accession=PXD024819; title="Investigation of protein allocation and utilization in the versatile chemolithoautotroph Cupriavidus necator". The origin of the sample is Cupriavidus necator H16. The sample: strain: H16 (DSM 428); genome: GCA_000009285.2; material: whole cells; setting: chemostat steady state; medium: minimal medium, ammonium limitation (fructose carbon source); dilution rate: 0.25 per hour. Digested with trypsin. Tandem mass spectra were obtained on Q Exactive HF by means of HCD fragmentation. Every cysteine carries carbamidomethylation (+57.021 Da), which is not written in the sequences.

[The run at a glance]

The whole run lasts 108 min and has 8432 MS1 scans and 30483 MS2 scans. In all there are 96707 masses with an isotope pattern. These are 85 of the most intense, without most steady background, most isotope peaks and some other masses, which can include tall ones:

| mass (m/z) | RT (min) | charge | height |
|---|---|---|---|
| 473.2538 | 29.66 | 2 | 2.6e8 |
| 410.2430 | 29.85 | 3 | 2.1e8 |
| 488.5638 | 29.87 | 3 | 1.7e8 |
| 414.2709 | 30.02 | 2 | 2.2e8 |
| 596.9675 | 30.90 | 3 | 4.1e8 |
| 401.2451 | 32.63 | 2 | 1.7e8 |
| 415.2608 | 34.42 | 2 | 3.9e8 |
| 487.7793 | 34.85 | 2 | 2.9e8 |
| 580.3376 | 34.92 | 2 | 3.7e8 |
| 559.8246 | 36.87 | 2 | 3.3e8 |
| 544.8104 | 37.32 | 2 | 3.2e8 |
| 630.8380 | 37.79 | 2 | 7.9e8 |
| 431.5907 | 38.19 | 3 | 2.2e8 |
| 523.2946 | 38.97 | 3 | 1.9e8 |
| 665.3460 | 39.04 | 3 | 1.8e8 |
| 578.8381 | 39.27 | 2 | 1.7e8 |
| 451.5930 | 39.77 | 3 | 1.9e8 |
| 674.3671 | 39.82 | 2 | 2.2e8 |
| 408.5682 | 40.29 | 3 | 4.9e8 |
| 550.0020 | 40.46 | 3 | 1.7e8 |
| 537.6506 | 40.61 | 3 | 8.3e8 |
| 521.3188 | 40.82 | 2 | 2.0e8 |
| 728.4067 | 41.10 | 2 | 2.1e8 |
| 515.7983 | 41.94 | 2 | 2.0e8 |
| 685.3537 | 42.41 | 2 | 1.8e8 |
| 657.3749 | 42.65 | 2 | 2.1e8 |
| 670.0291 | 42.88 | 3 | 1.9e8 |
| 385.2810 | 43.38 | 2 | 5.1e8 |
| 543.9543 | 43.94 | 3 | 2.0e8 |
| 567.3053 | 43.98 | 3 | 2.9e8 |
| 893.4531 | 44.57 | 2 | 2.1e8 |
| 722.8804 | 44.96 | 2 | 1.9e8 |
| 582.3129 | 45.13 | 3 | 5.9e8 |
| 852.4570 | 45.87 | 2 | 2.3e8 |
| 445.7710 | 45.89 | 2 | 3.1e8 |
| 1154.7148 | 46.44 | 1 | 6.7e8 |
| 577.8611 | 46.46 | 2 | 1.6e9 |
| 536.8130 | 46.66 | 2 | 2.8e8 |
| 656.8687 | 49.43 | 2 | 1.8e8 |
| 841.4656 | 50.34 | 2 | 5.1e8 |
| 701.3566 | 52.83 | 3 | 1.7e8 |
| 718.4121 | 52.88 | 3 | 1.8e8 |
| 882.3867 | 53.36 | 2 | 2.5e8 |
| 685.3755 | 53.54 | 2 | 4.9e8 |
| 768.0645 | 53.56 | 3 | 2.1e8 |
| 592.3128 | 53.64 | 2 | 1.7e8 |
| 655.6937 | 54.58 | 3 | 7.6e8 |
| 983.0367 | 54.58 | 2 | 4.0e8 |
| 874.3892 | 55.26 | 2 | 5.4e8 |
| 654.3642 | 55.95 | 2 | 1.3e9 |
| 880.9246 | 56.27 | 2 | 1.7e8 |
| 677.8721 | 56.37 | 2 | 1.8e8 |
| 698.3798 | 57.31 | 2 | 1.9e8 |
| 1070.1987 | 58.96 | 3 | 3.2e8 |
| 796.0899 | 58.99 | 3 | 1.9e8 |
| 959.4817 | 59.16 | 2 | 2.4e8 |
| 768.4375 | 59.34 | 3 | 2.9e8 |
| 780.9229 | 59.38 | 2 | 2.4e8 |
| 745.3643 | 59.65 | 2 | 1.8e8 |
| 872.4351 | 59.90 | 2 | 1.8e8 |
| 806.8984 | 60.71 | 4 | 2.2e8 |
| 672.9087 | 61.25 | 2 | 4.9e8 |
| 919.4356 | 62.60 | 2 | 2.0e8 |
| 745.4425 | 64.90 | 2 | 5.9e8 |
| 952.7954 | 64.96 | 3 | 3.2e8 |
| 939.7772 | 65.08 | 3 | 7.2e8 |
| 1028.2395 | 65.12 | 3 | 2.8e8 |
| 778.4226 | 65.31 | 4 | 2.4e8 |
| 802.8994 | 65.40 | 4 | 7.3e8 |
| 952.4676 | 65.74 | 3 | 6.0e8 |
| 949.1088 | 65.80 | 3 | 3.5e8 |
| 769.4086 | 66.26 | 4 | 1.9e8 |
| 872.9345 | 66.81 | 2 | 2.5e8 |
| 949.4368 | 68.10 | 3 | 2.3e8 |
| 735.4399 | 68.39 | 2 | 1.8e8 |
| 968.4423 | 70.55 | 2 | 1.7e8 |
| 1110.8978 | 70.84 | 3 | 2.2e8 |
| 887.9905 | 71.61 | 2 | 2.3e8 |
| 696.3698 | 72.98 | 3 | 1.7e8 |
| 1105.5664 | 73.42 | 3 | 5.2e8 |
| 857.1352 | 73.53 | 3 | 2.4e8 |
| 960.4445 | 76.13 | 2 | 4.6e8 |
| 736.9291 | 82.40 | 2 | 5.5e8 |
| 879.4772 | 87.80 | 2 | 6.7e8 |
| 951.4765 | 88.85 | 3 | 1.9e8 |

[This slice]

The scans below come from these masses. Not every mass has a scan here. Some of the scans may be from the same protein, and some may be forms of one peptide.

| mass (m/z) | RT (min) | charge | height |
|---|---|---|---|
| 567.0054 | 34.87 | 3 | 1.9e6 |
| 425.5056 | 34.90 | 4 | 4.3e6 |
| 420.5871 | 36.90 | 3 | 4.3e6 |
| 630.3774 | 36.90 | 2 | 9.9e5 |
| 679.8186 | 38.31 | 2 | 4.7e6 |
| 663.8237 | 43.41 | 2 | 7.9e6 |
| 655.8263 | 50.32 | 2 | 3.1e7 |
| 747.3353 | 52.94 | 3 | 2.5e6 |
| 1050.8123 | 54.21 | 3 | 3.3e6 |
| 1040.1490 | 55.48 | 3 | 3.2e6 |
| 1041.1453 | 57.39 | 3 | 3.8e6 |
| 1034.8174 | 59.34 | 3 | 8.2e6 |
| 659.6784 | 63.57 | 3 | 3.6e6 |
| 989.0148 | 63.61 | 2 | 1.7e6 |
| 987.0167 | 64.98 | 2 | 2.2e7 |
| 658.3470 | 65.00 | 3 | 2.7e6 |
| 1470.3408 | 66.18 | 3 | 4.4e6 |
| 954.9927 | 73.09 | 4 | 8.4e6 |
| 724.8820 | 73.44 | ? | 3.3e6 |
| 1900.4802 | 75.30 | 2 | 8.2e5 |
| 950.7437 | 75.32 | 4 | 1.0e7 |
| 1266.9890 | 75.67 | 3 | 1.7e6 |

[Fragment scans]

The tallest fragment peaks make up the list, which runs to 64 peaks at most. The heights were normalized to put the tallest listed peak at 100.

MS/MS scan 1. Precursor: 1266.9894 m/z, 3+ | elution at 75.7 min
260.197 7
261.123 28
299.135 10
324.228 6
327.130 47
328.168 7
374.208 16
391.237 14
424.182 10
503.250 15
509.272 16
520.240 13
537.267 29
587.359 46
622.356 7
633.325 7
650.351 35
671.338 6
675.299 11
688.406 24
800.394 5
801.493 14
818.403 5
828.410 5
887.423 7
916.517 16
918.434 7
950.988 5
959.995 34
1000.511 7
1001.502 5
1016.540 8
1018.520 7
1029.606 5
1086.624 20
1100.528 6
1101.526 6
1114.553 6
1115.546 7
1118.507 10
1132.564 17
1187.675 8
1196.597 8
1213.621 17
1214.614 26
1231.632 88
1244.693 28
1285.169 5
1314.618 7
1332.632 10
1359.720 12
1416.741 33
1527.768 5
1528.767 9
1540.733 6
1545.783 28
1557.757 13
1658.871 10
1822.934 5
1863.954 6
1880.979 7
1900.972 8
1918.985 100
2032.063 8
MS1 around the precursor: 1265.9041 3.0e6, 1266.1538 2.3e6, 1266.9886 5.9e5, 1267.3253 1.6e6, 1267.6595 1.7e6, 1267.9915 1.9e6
Candidate: ITVNQDFSLNVPDNPIIPYIEGDGTGLDITPVMIK
Match probability: 0.99
Protein: Isocitrate dehydrogenase [NADP] (icd1, Q0K790)
Peak annotations: y2 (260.197) | int PY (261.123) | int PII (324.228) | int PDN (327.130) | int PVM (328.168) | y3-NH3 (374.208) | y3 (391.237) | int PDNP (424.182) | int PYIE (503.250) | int PDNPI (537.267) | y5 (587.359) | int PDNPII (650.351) | b6 (671.338) | int PYIEGD (675.299) | y6 (688.406) | b7-H2O (800.394) | y7 (801.493) | b7 (818.403) | b8-H2O (887.423) | y8 (916.517) | y18-H2O^2 (950.988) | y18^2 (959.995) | b9-H2O (1000.511) | b9-NH3 (1001.502) | y19^2 (1016.540) | b9 (1018.520) | y9 (1029.606) | y10 (1086.624) | b10-H2O (1114.553) | b10-NH3 (1115.546) | b10 (1132.564) | y11 (1187.675) | b11-H2O (1213.621) | b11-NH3 (1214.614) | b11 (1231.632) | y12 (1244.693) | y13 (1359.720) | y14 (1416.741) | y15-H2O (1527.768) | y15-NH3 (1528.767) | b14-NH3 (1540.733) | y15 (1545.783) | b14 (1557.757) | y16 (1658.871) | b17-NH3 (1863.954) | b17 (1880.979) | y18-H2O (1900.972) | y18 (1918.985) | y19 (2032.063)

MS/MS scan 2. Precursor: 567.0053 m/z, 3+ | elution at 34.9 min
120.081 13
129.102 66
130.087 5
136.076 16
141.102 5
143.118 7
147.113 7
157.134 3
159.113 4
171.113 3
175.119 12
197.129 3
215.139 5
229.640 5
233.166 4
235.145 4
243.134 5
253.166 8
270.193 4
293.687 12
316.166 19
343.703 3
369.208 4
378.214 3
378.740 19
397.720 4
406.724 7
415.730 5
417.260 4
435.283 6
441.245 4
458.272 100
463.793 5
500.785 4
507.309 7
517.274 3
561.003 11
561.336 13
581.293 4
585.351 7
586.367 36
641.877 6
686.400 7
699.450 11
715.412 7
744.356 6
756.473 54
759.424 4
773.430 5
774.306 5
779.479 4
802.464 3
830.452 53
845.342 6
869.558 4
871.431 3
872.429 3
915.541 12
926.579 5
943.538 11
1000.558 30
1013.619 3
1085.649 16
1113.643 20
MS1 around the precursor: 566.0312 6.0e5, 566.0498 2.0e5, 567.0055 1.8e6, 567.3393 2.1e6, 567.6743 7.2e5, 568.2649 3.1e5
Candidate: IRFPATSGIGIKPVSR
Match probability: 0.99
Protein: Isocitrate dehydrogenase [NADP] (icd1, Q0K790)
Peak annotations: immonium F (120.081) | int GI-CO (143.118) | int GI (171.113) | y1 (175.119) | int PV (197.129) | y4^2 (229.640) | b2-NH3 (253.166) | b2 (270.193) | y5^2 (293.687) | int FPA (316.166) | b6^2 (343.703) | b7-H2O^2 (378.214) | y7^2 (378.740) | b8-H2O^2 (406.724) | b8^2 (415.730) | b3 (417.260) | y8^2 (435.283) | y4-NH3 (441.245) | y4 (458.272) | y9^2 (463.793) | b10^2 (500.785) | y10^2 (507.309) | precursor-H2O^3 (561.003) | precursor-NH3^3 (561.336) | b5 (585.351) | y5 (586.367) | y13^2 (641.877) | b6 (686.400) | y6 (699.450) | y14^2 (715.412) | y7 (756.473) | b7 (773.430) | b8 (830.452) | y8 (869.558) | a9 (915.541) | y9 (926.579) | b9 (943.538) | b10 (1000.558) | y10 (1013.619) | a11 (1085.649) | b11 (1113.643)

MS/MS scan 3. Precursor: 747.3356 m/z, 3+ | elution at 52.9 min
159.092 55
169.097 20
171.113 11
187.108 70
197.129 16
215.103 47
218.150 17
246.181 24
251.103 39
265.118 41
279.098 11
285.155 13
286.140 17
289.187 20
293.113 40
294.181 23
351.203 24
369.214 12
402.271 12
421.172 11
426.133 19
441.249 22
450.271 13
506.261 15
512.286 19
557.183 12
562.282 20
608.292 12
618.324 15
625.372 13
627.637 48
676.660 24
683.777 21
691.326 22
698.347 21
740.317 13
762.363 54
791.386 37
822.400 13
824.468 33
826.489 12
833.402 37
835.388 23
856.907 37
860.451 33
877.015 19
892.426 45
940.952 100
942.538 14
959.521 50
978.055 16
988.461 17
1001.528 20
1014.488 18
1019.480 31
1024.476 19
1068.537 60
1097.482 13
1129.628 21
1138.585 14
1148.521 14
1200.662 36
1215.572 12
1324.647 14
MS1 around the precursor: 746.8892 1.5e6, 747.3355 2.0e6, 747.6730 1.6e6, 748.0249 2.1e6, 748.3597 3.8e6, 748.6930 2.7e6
Candidate: ENSEDIYAGIEWAAESEQAK
Match probability: 0.90
Protein: Isocitrate dehydrogenase [NADP] (icd1, Q0K790)
Peak annotations: immonium W (159.092) | y2 (218.150) | b5-H2O (557.183) | y5 (562.282) | y6 (691.326) | y7 (762.363) | y8 (833.402) | y9 (1019.480) | y10 (1148.521)
Further peaks fit a co-eluting peptide: YEAGIVLEGWEVK (2+, m/z 746.89): y2 (246.181) | b2 (293.113) | b4 (421.172) | y5 (618.324) | y7 (860.451) | y8 (959.521) | y10 (1129.628) | y11 (1200.662)

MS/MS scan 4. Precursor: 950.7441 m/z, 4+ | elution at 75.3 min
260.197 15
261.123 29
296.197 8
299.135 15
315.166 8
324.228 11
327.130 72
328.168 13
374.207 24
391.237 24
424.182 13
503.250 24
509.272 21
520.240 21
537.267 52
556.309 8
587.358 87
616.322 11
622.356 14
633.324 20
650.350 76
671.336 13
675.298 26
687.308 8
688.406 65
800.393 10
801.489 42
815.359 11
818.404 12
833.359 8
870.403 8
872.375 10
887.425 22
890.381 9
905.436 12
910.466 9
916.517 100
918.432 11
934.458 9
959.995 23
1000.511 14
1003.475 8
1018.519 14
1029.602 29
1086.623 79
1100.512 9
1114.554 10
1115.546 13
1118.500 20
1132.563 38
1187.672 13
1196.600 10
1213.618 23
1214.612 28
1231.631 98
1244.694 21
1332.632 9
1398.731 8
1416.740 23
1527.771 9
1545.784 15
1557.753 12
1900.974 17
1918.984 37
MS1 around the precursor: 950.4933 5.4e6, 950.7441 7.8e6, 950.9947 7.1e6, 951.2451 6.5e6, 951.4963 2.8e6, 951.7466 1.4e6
Candidate: ITVNQDFSLNVPDNPIIPYIEGDGTGLDITPVMIK via the M+1 peak
Match probability: 0.99
Protein: Isocitrate dehydrogenase [NADP] (icd1, Q0K790)
Peak annotations: y2 (260.197) | int PY (261.123) | b3-H2O (296.197) | int TVN (315.166) | int PII (324.228) | int PDN (327.130) | int PVM (328.168) | y3-NH3 (374.207) | y3 (391.237) | int PDNP (424.182) | int PYIE (503.250) | int PDNPI (537.267) | b5 (556.309) | y5 (587.358) | int PDNPII (650.350) | b6 (671.336) | int PYIEGD (675.298) | y6 (688.406) | b7-H2O (800.393) | y7 (801.489) | b7 (818.404) | b8-H2O (887.425) | b8 (905.436) | y8 (916.517) | y18^2 (959.995) | b9-H2O (1000.511) | b9 (1018.519) | y9 (1029.602) | y10 (1086.623) | b10-H2O (1114.554) | b10-NH3 (1115.546) | b10 (1132.563) | y11 (1187.672) | b11-H2O (1213.618) | b11-NH3 (1214.612) | b11 (1231.631) | y12 (1244.694) | y14-H2O (1398.731) | y14 (1416.740) | y15-H2O (1527.771) | y15 (1545.784) | b14 (1557.753) | y18-H2O (1900.974) | y18 (1918.984)

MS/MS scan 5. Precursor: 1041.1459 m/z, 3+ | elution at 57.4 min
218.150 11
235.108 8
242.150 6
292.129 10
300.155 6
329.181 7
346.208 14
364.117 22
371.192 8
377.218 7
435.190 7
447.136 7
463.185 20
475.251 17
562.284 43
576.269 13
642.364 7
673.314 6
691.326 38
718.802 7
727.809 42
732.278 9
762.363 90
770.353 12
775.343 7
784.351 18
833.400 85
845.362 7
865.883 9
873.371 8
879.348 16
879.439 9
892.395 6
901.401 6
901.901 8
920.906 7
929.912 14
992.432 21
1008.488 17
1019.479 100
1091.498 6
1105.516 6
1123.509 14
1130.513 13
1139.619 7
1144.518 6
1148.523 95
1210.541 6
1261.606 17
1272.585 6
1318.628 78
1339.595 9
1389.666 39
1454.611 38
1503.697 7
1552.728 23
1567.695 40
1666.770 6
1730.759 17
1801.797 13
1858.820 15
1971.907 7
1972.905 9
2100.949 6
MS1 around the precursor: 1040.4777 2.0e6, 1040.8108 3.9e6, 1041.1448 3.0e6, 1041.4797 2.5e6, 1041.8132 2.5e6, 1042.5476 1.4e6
Candidate: TDM[Oxidation]VIFREN[Deamidated]SEDIYAGIEWAAESEQAK via the M+2 peak
Match probability: 0.90
Protein: Isocitrate dehydrogenase [NADP] (icd1, Q0K790)
Peak annotations: y2 (218.150) | int YA (235.108) | int AGI (242.150) | int YAG (292.129) | int GIE (300.155) | y3-NH3 (329.181) | y3 (346.208) | b3 (364.117) | int AGIE (371.192) | a4 (435.190) | int N[Deamidated]SED (447.136) | b4 (463.185) | y4 (475.251) | y5 (562.284) | b5 (576.269) | y6-H2O (673.314) | y6 (691.326) | b12-H2O^2 (718.802) | b12^2 (727.809) | y7 (762.363) | b13-H2O^2 (775.343) | b13^2 (784.351) | y8 (833.400) | b14^2 (865.883) | b7 (879.439) | b15-H2O^2 (892.395) | b15^2 (901.401) | b15^2 M+1 (901.901) | b16-H2O^2 (920.906) | b16^2 (929.912) | b8 (1008.488) | y9 (1019.479) | b9 (1123.509) | y10-H2O (1130.513) | y10 (1148.523) | b10 (1210.541) | y11 (1261.606) | y22^2 (1272.585) | y12 (1318.628) | b11 (1339.595) | y13 (1389.666) | b12 (1454.611) | b13-CH4SO (1503.697) | y14 (1552.728) | b13 (1567.695) | b14-CH4SO (1666.770) | b14 (1730.759) | b15 (1801.797) | b16 (1858.820) | b17 (1971.907) | b17 M+1 (1972.905) | b18 (2100.949)

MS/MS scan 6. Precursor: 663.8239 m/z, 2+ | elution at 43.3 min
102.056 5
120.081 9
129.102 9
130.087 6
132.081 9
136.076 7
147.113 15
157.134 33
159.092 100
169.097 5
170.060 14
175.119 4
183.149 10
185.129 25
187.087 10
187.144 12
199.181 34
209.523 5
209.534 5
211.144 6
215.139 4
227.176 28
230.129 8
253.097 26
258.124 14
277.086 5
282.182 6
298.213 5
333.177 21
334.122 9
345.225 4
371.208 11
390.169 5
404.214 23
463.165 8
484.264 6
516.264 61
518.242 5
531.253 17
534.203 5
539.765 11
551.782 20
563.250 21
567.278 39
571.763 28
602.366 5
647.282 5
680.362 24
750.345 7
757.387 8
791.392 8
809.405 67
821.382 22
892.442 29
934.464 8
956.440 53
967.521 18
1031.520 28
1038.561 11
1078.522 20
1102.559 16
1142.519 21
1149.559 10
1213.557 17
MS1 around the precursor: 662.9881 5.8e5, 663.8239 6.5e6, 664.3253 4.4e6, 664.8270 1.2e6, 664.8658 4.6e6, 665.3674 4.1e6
Candidate: IAWM[Oxidation]EIYAGEK
Match probability: 0.99
Protein: Isocitrate dehydrogenase [NADP] (icd1, Q0K790)
Peak annotations: immonium E (102.056) | y1-H2O (129.102) | y1-NH3 (130.087) | immonium Y (136.076) | y1 (147.113) | a2 (157.134) | immonium W (159.092) | b2 (185.129) | int AW-CO (230.129) | int AW (258.124) | int M[Oxidation]E (277.086) | y3 (333.177) | int WM[Oxidation] (334.122) | b3 (371.208) | int M[Oxidation]EI (390.169) | y4 (404.214) | int WM[Oxidation]E (463.165) | b4 (518.242) | int AWM[Oxidation]E (534.203) | y9-CH4SO^2 (539.765) | y9-NH3^2 (563.250) | y5 (567.278) | y9^2 (571.763) | b5 (647.282) | y6 (680.362) | y7-H2O (791.392) | y7 (809.405) | y8-CH4SO (892.442) | y8 (956.440) | y9-CH4SO (1078.522) | y9 (1142.519) | y10-CH4SO (1149.559) | y10 (1213.557)

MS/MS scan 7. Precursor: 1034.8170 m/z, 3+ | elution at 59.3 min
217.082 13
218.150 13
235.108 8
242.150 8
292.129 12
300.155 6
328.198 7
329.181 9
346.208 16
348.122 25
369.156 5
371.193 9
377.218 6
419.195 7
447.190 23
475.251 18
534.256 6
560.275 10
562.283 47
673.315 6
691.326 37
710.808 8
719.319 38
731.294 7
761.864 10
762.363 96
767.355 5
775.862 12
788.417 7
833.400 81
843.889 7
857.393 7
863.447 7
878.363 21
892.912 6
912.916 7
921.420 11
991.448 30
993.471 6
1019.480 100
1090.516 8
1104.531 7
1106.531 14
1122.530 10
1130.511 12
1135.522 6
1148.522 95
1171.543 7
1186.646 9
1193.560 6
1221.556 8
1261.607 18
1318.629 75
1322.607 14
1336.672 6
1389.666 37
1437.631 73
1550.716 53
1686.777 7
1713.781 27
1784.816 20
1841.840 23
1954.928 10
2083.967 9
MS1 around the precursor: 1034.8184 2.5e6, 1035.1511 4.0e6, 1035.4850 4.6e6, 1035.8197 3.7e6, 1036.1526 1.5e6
Relative to scan 3, the neutral mass is about 862.44 Da heavier. Recurring here: that scan's y2, y5, y6, y7, y8, y9 and y10.
Candidate: TDMVIFRENSEDIYAGIEWAAESEQAK
Match probability: 0.99
Protein: Isocitrate dehydrogenase [NADP] (icd1, Q0K790)
Peak annotations: b2 (217.082) | y2 (218.150) | int YA (235.108) | int AGI (242.150) | int YAG (292.129) | int GIE (300.155) | y3-H2O (328.198) | y3-NH3 (329.181) | y3 (346.208) | b3 (348.122) | int AGIE (371.193) | a4 (419.195) | b4 (447.190) | y4 (475.251) | b5 (560.275) | y5 (562.283) | y6-H2O (673.315) | y6 (691.326) | b12-NH3^2 (710.808) | b12^2 (719.319) | y7 (762.363) | b13-NH3^2 (767.355) | b13^2 (775.862) | y8 (833.400) | b14^2 (857.393) | b7 (863.447) | b15^2 (892.912) | b16-NH3^2 (912.916) | b16^2 (921.420) | y9 (1019.480) | b9 (1106.531) | y10-H2O (1130.511) | b19^2 (1135.522) | y10 (1148.522) | b10 (1193.560) | y11 (1261.607) | y12 (1318.629) | b11 (1322.607) | y13 (1389.666) | b12 (1437.631) | b13 (1550.716) | b14 (1713.781) | b15 (1784.816) | b16 (1841.840) | b17 (1954.928) | b18 (2083.967)

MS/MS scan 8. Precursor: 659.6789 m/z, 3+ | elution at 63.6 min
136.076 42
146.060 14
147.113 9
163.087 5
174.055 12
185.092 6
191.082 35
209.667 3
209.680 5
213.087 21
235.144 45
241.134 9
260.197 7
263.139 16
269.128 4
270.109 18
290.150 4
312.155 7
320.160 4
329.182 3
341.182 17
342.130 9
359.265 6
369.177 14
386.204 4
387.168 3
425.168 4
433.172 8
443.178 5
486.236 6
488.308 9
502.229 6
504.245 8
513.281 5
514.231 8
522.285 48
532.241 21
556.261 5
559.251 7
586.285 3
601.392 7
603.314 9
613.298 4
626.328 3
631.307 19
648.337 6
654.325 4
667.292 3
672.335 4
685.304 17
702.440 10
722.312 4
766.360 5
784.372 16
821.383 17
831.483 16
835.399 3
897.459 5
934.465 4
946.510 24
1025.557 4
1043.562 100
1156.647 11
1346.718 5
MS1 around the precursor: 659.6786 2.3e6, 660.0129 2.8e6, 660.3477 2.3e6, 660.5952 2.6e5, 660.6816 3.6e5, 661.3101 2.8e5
Candidate: VYGPDVW[Trp->Kynurenin]LPDETLEVLK
Match probability: 0.90
Protein: Isocitrate dehydrogenase [NADP] (icd1, Q0K790)
Peak annotations: immonium Y (136.076) | y1 (147.113) | int PD-CO (185.092) | int PD (213.087) | a2 (235.144) | y2 (260.197) | b2 (263.139) | int GPD (270.109) | int VW[Trp->Kynurenin] (290.150) | int PDV (312.155) | b3 (320.160) | int PDE (342.130) | y3 (359.265) | int GPDV (369.177) | int YGPD (433.172) | int PDET (443.178) | y4 (488.308) | int PDVW[Trp->Kynurenin] (502.229) | a5 (504.245) | y9-H2O^2 (513.281) | b5-H2O (514.231) | y9^2 (522.285) | b5 (532.241) | int PDETL (556.261) | y5 (601.392) | a6 (603.314) | b6-H2O (613.298) | b6 (631.307) | int PDETLE (685.304) | y6 (702.440) | b7 (821.383) | y7 (831.483) | b8 (934.465) | y8 (946.510) | y9-H2O (1025.557) | y9 (1043.562) | y10 (1156.647) | y11 (1346.718)

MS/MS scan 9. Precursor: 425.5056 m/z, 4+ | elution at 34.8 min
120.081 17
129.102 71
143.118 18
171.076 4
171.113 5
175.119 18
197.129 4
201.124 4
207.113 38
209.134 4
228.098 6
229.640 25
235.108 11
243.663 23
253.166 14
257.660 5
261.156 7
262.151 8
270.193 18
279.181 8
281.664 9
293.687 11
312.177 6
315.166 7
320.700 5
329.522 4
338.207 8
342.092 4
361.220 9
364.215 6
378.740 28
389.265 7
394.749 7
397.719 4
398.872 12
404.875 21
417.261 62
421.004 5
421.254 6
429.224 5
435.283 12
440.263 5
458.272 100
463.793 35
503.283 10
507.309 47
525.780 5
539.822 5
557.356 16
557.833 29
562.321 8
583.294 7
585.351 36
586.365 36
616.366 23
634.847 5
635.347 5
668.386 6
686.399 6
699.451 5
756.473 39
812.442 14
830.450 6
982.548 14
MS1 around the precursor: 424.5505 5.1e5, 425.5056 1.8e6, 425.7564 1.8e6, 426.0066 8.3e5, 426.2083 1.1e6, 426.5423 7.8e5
Same neutral mass as scan 2, at another charge and at about the same time. The peaks in common include that scan's y5, y5^2, y6, y7, y7^2, y8^2, y9^2 and y10^2.
Candidate: IRFPATSGIGIKPVSR
Match probability: 0.99
Protein: Isocitrate dehydrogenase [NADP] (icd1, Q0K790)
Peak annotations: immonium F (120.081) | int GI-CO (143.118) | int GI (171.113) | y1 (175.119) | int PV (197.129) | b3^2 (209.134) | y4^2 (229.640) | b2-NH3 (253.166) | b4^2 (257.660) | y2 (262.151) | b2 (270.193) | y5^2 (293.687) | int SGIG (315.166) | y3 (361.220) | y7^2 (378.740) | a3 (389.265) | b3 (417.261) | precursor-H2O^4 (421.004) | precursor-NH3^4 (421.254) | y8^2 (435.283) | y4-H2O (440.263) | y4 (458.272) | y9^2 (463.793) | y10^2 (507.309) | a5 (557.356) | y11^2 (557.833) | b5 (585.351) | y5 (586.365) | b6-H2O (668.386) | b6 (686.399) | y6 (699.451) | y7 (756.473) | b8-H2O (812.442) | b8 (830.450) | b10-H2O (982.548)

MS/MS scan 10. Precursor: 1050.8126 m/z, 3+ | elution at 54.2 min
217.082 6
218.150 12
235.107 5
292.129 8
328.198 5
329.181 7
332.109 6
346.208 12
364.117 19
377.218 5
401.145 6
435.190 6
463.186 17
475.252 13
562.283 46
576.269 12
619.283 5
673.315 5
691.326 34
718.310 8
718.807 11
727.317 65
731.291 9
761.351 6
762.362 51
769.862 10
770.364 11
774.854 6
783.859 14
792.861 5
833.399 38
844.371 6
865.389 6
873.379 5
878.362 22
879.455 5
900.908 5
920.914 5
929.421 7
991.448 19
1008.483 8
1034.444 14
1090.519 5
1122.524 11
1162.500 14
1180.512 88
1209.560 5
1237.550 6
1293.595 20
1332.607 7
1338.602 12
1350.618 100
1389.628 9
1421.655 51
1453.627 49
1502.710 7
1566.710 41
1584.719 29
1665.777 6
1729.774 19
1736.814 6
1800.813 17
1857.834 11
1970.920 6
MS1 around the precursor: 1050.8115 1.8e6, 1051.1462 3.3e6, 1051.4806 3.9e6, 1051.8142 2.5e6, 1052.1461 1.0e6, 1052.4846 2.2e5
Relative to scan 7, the neutral mass is about 47.99 Da heavier. Shared peaks include scan 7's b2, y2, y3, y4, y5, y6, y7 and y8.
Candidate: TDM[Oxidation]VIFRENSEDIYAGIEW[Dioxidation]AAESEQAK
Match probability: 0.90
Protein: Isocitrate dehydrogenase [NADP] (icd1, Q0K790)
Peak annotations: b2 (217.082) | y2 (218.150) | int YA (235.107) | int YAG (292.129) | y3-H2O (328.198) | y3-NH3 (329.181) | int SED (332.109) | y3 (346.208) | b3 (364.117) | a4 (435.190) | b4 (463.186) | y4 (475.252) | y5 (562.283) | b5 (576.269) | y6-H2O (673.315) | y6 (691.326) | b12-H2O^2 (718.310) | b12-NH3^2 (718.807) | b12^2 (727.317) | y7 (762.362) | b13-H2O^2 (774.854) | b13^2 (783.859) | y14^2 (792.861) | y8 (833.399) | b14^2 (865.389) | b15^2 (900.908) | b16-NH3^2 (920.914) | b16^2 (929.421) | b8-NH3 (991.448) | b8 (1008.483) | y9-NH3 (1034.444) | b9 (1122.524) | y10-H2O (1162.500) | y10 (1180.512) | b10 (1209.560) | y11 (1293.595) | y12-H2O (1332.607) | b11 (1338.602) | y12 (1350.618) | b12-CH4SO (1389.628) | y13 (1421.655) | b12 (1453.627) | b13-CH4SO (1502.710) | b13 (1566.710) | y14 (1584.719) | b14-CH4SO (1665.777) | b14 (1729.774) | b15-CH4SO (1736.814) | b15 (1800.813) | b16 (1857.834) | b17 (1970.920)

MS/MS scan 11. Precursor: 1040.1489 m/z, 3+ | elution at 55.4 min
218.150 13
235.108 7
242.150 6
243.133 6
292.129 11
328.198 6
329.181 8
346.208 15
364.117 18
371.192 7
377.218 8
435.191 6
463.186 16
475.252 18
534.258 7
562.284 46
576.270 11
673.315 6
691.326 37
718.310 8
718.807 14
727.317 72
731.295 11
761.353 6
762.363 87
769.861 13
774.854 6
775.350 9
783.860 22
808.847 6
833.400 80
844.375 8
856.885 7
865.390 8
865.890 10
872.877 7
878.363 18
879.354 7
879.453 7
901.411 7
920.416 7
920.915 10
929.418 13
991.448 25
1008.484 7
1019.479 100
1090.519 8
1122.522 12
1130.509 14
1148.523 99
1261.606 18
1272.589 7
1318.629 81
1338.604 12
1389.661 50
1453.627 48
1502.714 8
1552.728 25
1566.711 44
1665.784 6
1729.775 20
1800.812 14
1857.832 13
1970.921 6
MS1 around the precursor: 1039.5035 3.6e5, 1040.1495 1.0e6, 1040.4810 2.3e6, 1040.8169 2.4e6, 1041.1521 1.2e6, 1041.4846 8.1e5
Relative to scan 7, the neutral mass is about 16.00 Da heavier. Shared peaks include scan 7's y6, y7, y8, y9, y10, y11, y12 and y13. Moved by the same mass: that scan's b3 to 364.117, b4 to 463.186, b5 to 576.270, b9 to 1122.522, b11 to 1338.604.
Candidate: TDM[Oxidation]VIFRENSEDIYAGIEWAAESEQAK
Match probability: 0.99
Protein: Isocitrate dehydrogenase [NADP] (icd1, Q0K790)
Peak annotations: y2 (218.150) | int YA (235.108) | int AGI (242.150) | int IE (243.133) | int YAG (292.129) | y3-H2O (328.198) | y3-NH3 (329.181) | y3 (346.208) | b3 (364.117) | int AGIE (371.192) | a4 (435.191) | b4 (463.186) | y4 (475.252) | y5 (562.284) | b5 (576.270) | y6-H2O (673.315) | y6 (691.326) | b12-H2O^2 (718.310) | b12-NH3^2 (718.807) | b12^2 (727.317) | y7 (762.363) | b13-H2O^2 (774.854) | b13-NH3^2 (775.350) | b13^2 (783.860) | y8 (833.400) | b14-NH3^2 (856.885) | b14^2 (865.390) | b14^2 M+1 (865.890) | b16-H2O^2 (920.416) | b16-NH3^2 (920.915) | b16^2 (929.418) | b8-NH3 (991.448) | b8 (1008.484) | y9 (1019.479) | b9 (1122.522) | y10-H2O (1130.509) | y10 (1148.523) | y11 (1261.606) | y12 (1318.629) | b11 (1338.604) | y13 (1389.661) | b12 (1453.627) | b13-CH4SO (1502.714) | y14 (1552.728) | b13 (1566.711) | b14-CH4SO (1665.784) | b14 (1729.775) | b15 (1800.812) | b16 (1857.832) | b17 (1970.921)

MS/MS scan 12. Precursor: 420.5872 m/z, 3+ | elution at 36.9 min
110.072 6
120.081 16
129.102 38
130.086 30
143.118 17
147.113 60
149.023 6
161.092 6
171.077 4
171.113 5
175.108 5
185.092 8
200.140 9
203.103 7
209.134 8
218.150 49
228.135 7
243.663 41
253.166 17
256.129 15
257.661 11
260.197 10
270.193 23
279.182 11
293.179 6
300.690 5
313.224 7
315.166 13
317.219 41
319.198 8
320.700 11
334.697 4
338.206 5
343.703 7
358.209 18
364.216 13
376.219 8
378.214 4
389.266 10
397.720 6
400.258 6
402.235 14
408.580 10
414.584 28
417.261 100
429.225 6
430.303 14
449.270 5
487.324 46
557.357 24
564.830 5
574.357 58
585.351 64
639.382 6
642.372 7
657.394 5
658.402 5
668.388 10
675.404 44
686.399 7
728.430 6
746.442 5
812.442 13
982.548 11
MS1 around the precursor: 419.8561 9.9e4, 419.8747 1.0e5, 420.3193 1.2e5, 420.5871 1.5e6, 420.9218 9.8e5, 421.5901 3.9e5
Against scan 9, this peptide measures about 439.25 Da lighter. Shared peaks include scan 9's b2, b3, b3^2, b4^2, b5 and b6. Shifted by that mass, divided by the ion's charge: that scan's y5 to 147.113 (y1 here), y6 to 260.197 (y2 here), y7 to 317.219 (y3 here), y11^2 to 338.206 (y7^2 here).
Candidate: IRFPATSGIGIK
Match probability: 0.99
Protein: Isocitrate dehydrogenase [NADP] (icd1, Q0K790)
Peak annotations: immonium F (120.081) | y1-H2O (129.102) | y1-NH3 (130.086) | int GI-CO (143.118) | y1 (147.113) | int GI (171.113) | b3^2 (209.134) | int GIG (228.135) | b2-NH3 (253.166) | b4^2 (257.661) | y2 (260.197) | b2 (270.193) | b5^2 (293.179) | int SGIG (315.166) | y3 (317.219) | b6-H2O^2 (334.697) | y7^2 (338.206) | b6^2 (343.703) | b7-H2O^2 (378.214) | a3 (389.266) | precursor-H2O^3 (414.584) | b3 (417.261) | y4 (430.303) | y5 (487.324) | a5 (557.357) | y11-H2O^2 (564.830) | y6 (574.357) | b5 (585.351) | y7-H2O (657.394) | a6 (658.402) | b6-H2O (668.388) | y7 (675.404) | b6 (686.399) | y8-H2O (728.430) | y8 (746.442) | b8-H2O (812.442) | b10-H2O (982.548)

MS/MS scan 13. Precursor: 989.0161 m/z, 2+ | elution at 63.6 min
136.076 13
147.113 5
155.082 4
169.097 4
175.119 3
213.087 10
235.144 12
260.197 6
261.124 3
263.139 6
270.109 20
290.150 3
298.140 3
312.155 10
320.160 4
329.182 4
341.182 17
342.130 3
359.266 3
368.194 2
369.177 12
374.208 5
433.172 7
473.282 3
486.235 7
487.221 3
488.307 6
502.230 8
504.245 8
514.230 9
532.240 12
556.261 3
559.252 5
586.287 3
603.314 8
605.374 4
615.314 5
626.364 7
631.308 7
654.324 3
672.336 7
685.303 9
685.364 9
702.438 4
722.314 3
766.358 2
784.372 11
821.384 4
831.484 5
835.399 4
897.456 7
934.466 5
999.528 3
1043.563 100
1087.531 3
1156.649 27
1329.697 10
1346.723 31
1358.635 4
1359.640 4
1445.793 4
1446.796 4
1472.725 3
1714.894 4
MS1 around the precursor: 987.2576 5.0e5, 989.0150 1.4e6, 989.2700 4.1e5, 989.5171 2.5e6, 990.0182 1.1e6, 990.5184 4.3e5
The same neutral mass as scan 8, at another charge and at about the same time. Recurring here: scan 8's y2, y3, y4, y6, y7, y9, y10 and y11.
Candidate: VYGPDVW[Trp->Kynurenin]LPDETLEVLK
Match probability: 0.90
Protein: Isocitrate dehydrogenase [NADP] (icd1, Q0K790)
Peak annotations: immonium Y (136.076) | y1 (147.113) | int GP (155.082) | int PD (213.087) | a2 (235.144) | y2 (260.197) | b2 (263.139) | int GPD (270.109) | int VW[Trp->Kynurenin] (290.150) | int PDV (312.155) | b3 (320.160) | int PDE (342.130) | y3 (359.266) | int GPDV (369.177) | int YGPD (433.172) | y4 (488.307) | int PDVW[Trp->Kynurenin] (502.230) | a5 (504.245) | b5-H2O (514.230) | b5 (532.240) | int PDETL (556.261) | a6 (603.314) | int PDVW[Trp->Kynurenin]L (615.314) | b6 (631.308) | int PDETLE (685.303) | y6 (702.438) | b7 (821.384) | y7 (831.484) | b8 (934.466) | y9 (1043.563) | y10 (1156.649) | y11-NH3 (1329.697) | y11 (1346.723) | b12-H2O (1358.635) | b12-H2O M+1 (1359.640) | y12 (1445.793) | y12 M+1 (1446.796) | y15 (1714.894)

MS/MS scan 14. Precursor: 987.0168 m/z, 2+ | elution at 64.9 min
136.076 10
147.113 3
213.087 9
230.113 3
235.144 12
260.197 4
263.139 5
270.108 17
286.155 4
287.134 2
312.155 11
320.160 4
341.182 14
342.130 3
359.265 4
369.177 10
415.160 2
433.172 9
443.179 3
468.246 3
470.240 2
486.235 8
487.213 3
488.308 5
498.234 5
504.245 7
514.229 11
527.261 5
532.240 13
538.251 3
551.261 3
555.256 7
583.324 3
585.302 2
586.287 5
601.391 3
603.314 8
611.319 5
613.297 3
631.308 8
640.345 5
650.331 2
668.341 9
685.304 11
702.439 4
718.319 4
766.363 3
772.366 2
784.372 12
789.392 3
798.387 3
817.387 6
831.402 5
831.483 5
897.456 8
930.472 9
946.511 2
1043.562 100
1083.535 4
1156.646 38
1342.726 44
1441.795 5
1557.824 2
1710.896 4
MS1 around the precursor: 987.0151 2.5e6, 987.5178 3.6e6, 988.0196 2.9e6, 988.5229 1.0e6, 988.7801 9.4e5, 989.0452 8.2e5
Relative to scan 8, this peptide measures about 4.00 Da lighter. Recurring here: scan 8's y3, y4, y5, y6, y7, y8, y9 and y10. Shifted by that mass: that scan's b7 to 817.387, b8 to 930.472, y11 to 1342.726.
Candidate: VYGPDVWLPDETLEVLK
Match probability: 0.99
Protein: Isocitrate dehydrogenase [NADP] (icd1, Q0K790)
Peak annotations: immonium Y (136.076) | y1 (147.113) | int PD (213.087) | a2 (235.144) | y2 (260.197) | b2 (263.139) | int GPD (270.108) | int VW (286.155) | int PDV (312.155) | b3 (320.160) | int PDE (342.130) | y3 (359.265) | int GPDV (369.177) | int YGPD (433.172) | int PDET (443.179) | y4 (488.308) | int PDVW (498.234) | a5 (504.245) | b5-H2O (514.229) | b5 (532.240) | y5 (601.391) | a6 (603.314) | int PDVWL (611.319) | b6-H2O (613.297) | b6 (631.308) | int PDETLE (685.304) | y6 (702.439) | a7 (789.392) | b7 (817.387) | y7 (831.483) | b8 (930.472) | y8 (946.511) | y9 (1043.562) | y10 (1156.646) | y11 (1342.726) | y12 (1441.795) | y15 (1710.896)

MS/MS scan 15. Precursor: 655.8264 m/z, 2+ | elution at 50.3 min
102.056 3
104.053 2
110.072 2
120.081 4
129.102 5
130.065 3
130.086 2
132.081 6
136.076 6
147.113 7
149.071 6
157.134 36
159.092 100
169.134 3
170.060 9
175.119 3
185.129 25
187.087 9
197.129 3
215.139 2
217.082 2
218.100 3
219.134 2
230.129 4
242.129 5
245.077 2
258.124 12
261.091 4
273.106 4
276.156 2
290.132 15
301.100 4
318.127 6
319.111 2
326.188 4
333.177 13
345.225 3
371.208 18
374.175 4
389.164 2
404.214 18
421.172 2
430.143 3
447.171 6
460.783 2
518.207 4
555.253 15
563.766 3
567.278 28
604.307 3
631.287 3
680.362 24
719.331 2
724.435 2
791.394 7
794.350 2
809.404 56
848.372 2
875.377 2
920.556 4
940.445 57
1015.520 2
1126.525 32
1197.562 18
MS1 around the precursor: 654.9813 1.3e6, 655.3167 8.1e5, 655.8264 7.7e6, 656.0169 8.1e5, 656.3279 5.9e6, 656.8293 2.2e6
Compared with scan 6, the neutral mass is about 15.99 Da lighter. Shared peaks include that scan's b2, b3, y1, y3, y4, y5, y6 and y7. Moved by the same mass, divided by the ion's charge: that scan's b5 to 631.287, y8 to 940.445, y9 to 1126.525, y9^2 to 563.766, y10 to 1197.562.
Candidate: IAWMEIYAGEK
Match probability: 0.99
Protein: Isocitrate dehydrogenase [NADP] (icd1, Q0K790)
Peak annotations: immonium E (102.056) | immonium M (104.053) | y1-H2O (129.102) | y1-NH3 (130.086) | immonium Y (136.076) | y1 (147.113) | a2 (157.134) | immonium W (159.092) | b2 (185.129) | int AW-CO (230.129) | int AW (258.124) | int ME (261.091) | y2 (276.156) | int WM-CO (290.132) | int WM (318.127) | y3 (333.177) | b3 (371.208) | int MEI (374.175) | int AWM (389.164) | y4 (404.214) | int YAGE (421.172) | int WME (447.171) | int AWME (518.207) | y9-NH3^2 (555.253) | y9^2 (563.766) | y5 (567.278) | b5 (631.287) | y6 (680.362) | y7-H2O (791.394) | y7 (809.404) | y8 (940.445) | y9 (1126.525) | y10 (1197.562)

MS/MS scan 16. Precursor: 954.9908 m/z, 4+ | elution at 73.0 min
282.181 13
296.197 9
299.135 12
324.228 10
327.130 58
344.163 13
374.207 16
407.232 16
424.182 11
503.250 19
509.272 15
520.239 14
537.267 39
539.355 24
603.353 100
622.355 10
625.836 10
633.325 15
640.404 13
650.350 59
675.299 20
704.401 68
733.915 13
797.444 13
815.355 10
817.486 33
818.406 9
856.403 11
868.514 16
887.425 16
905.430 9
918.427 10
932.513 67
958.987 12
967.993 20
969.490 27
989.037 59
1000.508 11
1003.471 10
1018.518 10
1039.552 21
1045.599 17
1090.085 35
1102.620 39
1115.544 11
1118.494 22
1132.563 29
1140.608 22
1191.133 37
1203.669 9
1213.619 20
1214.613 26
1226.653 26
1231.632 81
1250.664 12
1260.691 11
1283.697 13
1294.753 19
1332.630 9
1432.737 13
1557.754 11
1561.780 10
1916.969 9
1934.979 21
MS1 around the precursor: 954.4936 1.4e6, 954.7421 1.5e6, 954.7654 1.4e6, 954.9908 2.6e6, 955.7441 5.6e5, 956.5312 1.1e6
Candidate: ITVNQDFSLNVPDNPIIPYIEGDGTGLDITPVM[Oxidation]IK via the M+2 peak
Match probability: 0.85
Not ruled out: ITVNQDFSLNVPDN[Deamidated]PIIPYIEGDGTGLDITPVM[Oxidation]IK via the M+1 peak (0.15)
The 1 Da shift has two readings: isotope or deamidation.
Protein: Isocitrate dehydrogenase [NADP] (icd1, Q0K790)
Peak annotations under the best match: b3-H2O (296.197) | int PII (324.228) | int PDN (327.130) | int PVM[Oxidation] (344.163) | int IPY (374.207) | y3 (407.232) | int PDNP (424.182) | int PYIE (503.250) | int PDNPI (537.267) | y5-CH4SO (539.355) | y5 (603.353) | y6-CH4SO (640.404) | int PDNPII (650.350) | int PYIEGD (675.299) | y6 (704.401) | y7 (817.486) | b7 (818.406) | y8-CH4SO (868.514) | b8-H2O (887.425) | b8 (905.430) | y8 (932.513) | y18-H2O^2 (958.987) | y18^2 (967.993) | b9-H2O (1000.508) | b9 (1018.518) | y9 (1045.599) | y10 (1102.620) | b10-NH3 (1115.544) | b10 (1132.563) | y11 (1203.669) | b11-H2O (1213.619) | b11-NH3 (1214.613) | b11 (1231.632) | y12 (1260.691) | y14 (1432.737) | b14 (1557.754) | y15 (1561.780) | y18-H2O (1916.969) | y18 (1934.979)

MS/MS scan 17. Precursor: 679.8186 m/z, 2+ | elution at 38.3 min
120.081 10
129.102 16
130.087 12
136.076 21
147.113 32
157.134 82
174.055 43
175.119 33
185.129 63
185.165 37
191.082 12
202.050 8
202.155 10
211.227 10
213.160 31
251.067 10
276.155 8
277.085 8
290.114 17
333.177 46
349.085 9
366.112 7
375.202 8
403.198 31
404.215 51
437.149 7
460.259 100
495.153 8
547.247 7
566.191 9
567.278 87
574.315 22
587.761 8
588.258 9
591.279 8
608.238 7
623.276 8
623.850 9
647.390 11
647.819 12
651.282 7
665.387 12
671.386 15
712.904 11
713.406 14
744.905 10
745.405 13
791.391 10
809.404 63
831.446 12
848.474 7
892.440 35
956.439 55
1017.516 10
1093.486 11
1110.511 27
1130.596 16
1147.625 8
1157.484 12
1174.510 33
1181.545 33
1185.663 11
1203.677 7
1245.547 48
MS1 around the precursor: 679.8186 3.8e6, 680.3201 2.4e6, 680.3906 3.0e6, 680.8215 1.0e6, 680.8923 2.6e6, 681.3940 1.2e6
Against scan 6, the neutral mass is about 31.99 Da heavier. Shared peaks include scan 6's b2, y1, y3, y4, y5, y7 and y8. Moved by the same mass, divided by the ion's charge: scan 6's b3 to 403.198, y9 to 1174.510, y9^2 to 587.761, y10 to 1245.547.
Candidate: IAW[Dioxidation]M[Oxidation]EIYAGEK
Match probability: 0.90
Protein: Isocitrate dehydrogenase [NADP] (icd1, Q0K790)
Peak annotations: y1-H2O (129.102) | y1-NH3 (130.087) | immonium Y (136.076) | y1 (147.113) | a2 (157.134) | b2 (185.129) | y2 (276.155) | int M[Oxidation]E (277.085) | int AW[Dioxidation] (290.114) | y3 (333.177) | int W[Dioxidation]M[Oxidation] (366.112) | a3 (375.202) | b3 (403.198) | y4 (404.215) | int AW[Dioxidation]M[Oxidation] (437.149) | int W[Dioxidation]M[Oxidation]E (495.153) | int AW[Dioxidation]M[Oxidation]E (566.191) | y5 (567.278) | y9^2 (587.761) | y9^2 M+1 (588.258) | y10-CH4SO^2 (591.279) | int W[Dioxidation]M[Oxidation]EI (608.238) | y10^2 (623.276) | precursor-CH4SO^2 (647.819) | y7-H2O (791.391) | y7 (809.404) | y8-CH4SO (892.440) | y8 (956.439) | y9-CH4SO (1110.511) | y9-NH3 (1157.484) | y9 (1174.510) | y10-CH4SO (1181.545) | y10 (1245.547)

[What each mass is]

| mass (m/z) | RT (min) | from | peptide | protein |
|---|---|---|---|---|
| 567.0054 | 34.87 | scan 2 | IRFPATSGIGIKPVSR | icd1 |
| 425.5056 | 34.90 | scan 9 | IRFPATSGIGIKPVSR | icd1 |
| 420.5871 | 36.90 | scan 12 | IRFPATSGIGIK | icd1 |
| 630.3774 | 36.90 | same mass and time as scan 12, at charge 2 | IRFPATSGIGIK | icd1 |
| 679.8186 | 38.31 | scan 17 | IAW[Dioxidation]M[Oxidation]EIYAGEK | icd1 |
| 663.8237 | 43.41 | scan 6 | IAWM[Oxidation]EIYAGEK | icd1 |
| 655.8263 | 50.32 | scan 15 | IAWMEIYAGEK | icd1 |
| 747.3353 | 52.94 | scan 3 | ENSEDIYAGIEWAAESEQAK | icd1 |
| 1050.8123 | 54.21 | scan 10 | TDM[Oxidation]VIFRENSEDIYAGIEW[Dioxidation]AAESEQAK | icd1 |
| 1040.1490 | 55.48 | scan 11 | TDM[Oxidation]VIFRENSEDIYAGIEWAAESEQAK | icd1 |
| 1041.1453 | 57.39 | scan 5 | TDM[Oxidation]VIFREN[Deamidated]SEDIYAGIEWAAESEQAK via the M+2 peak | icd1 |
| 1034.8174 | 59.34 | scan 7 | TDMVIFRENSEDIYAGIEWAAESEQAK | icd1 |
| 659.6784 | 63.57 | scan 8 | VYGPDVW[Trp->Kynurenin]LPDETLEVLK | icd1 |
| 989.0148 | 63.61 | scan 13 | VYGPDVW[Trp->Kynurenin]LPDETLEVLK | icd1 |
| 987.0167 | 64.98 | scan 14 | VYGPDVWLPDETLEVLK | icd1 |
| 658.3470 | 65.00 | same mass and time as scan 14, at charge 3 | VYGPDVWLPDETLEVLK | icd1 |
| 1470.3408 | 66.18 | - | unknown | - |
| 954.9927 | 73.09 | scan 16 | ITVNQDFSLNVPDNPIIPYIEGDGTGLDITPVM[Oxidation]IK via the M+2 peak | icd1 |
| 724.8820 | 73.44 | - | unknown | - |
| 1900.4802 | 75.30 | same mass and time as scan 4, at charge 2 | ITVNQDFSLNVPDNPIIPYIEGDGTGLDITPVMIK via the M+1 peak | icd1 |
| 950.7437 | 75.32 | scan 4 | ITVNQDFSLNVPDNPIIPYIEGDGTGLDITPVMIK via the M+1 peak | icd1 |
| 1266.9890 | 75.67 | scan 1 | ITVNQDFSLNVPDNPIIPYIEGDGTGLDITPVMIK | icd1 |

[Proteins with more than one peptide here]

- Scans 1, 2, 3, 4, 5, 6, 7, 8, 9, 10, 11, 12, 13, 14, 15, 16 and 17: 7 peptides of Isocitrate dehydrogenase [NADP] (icd1, Q0K790). These scans cover residues 13-47, 63-73, 77-93, 147-173 and 188-203 of its 416 residues.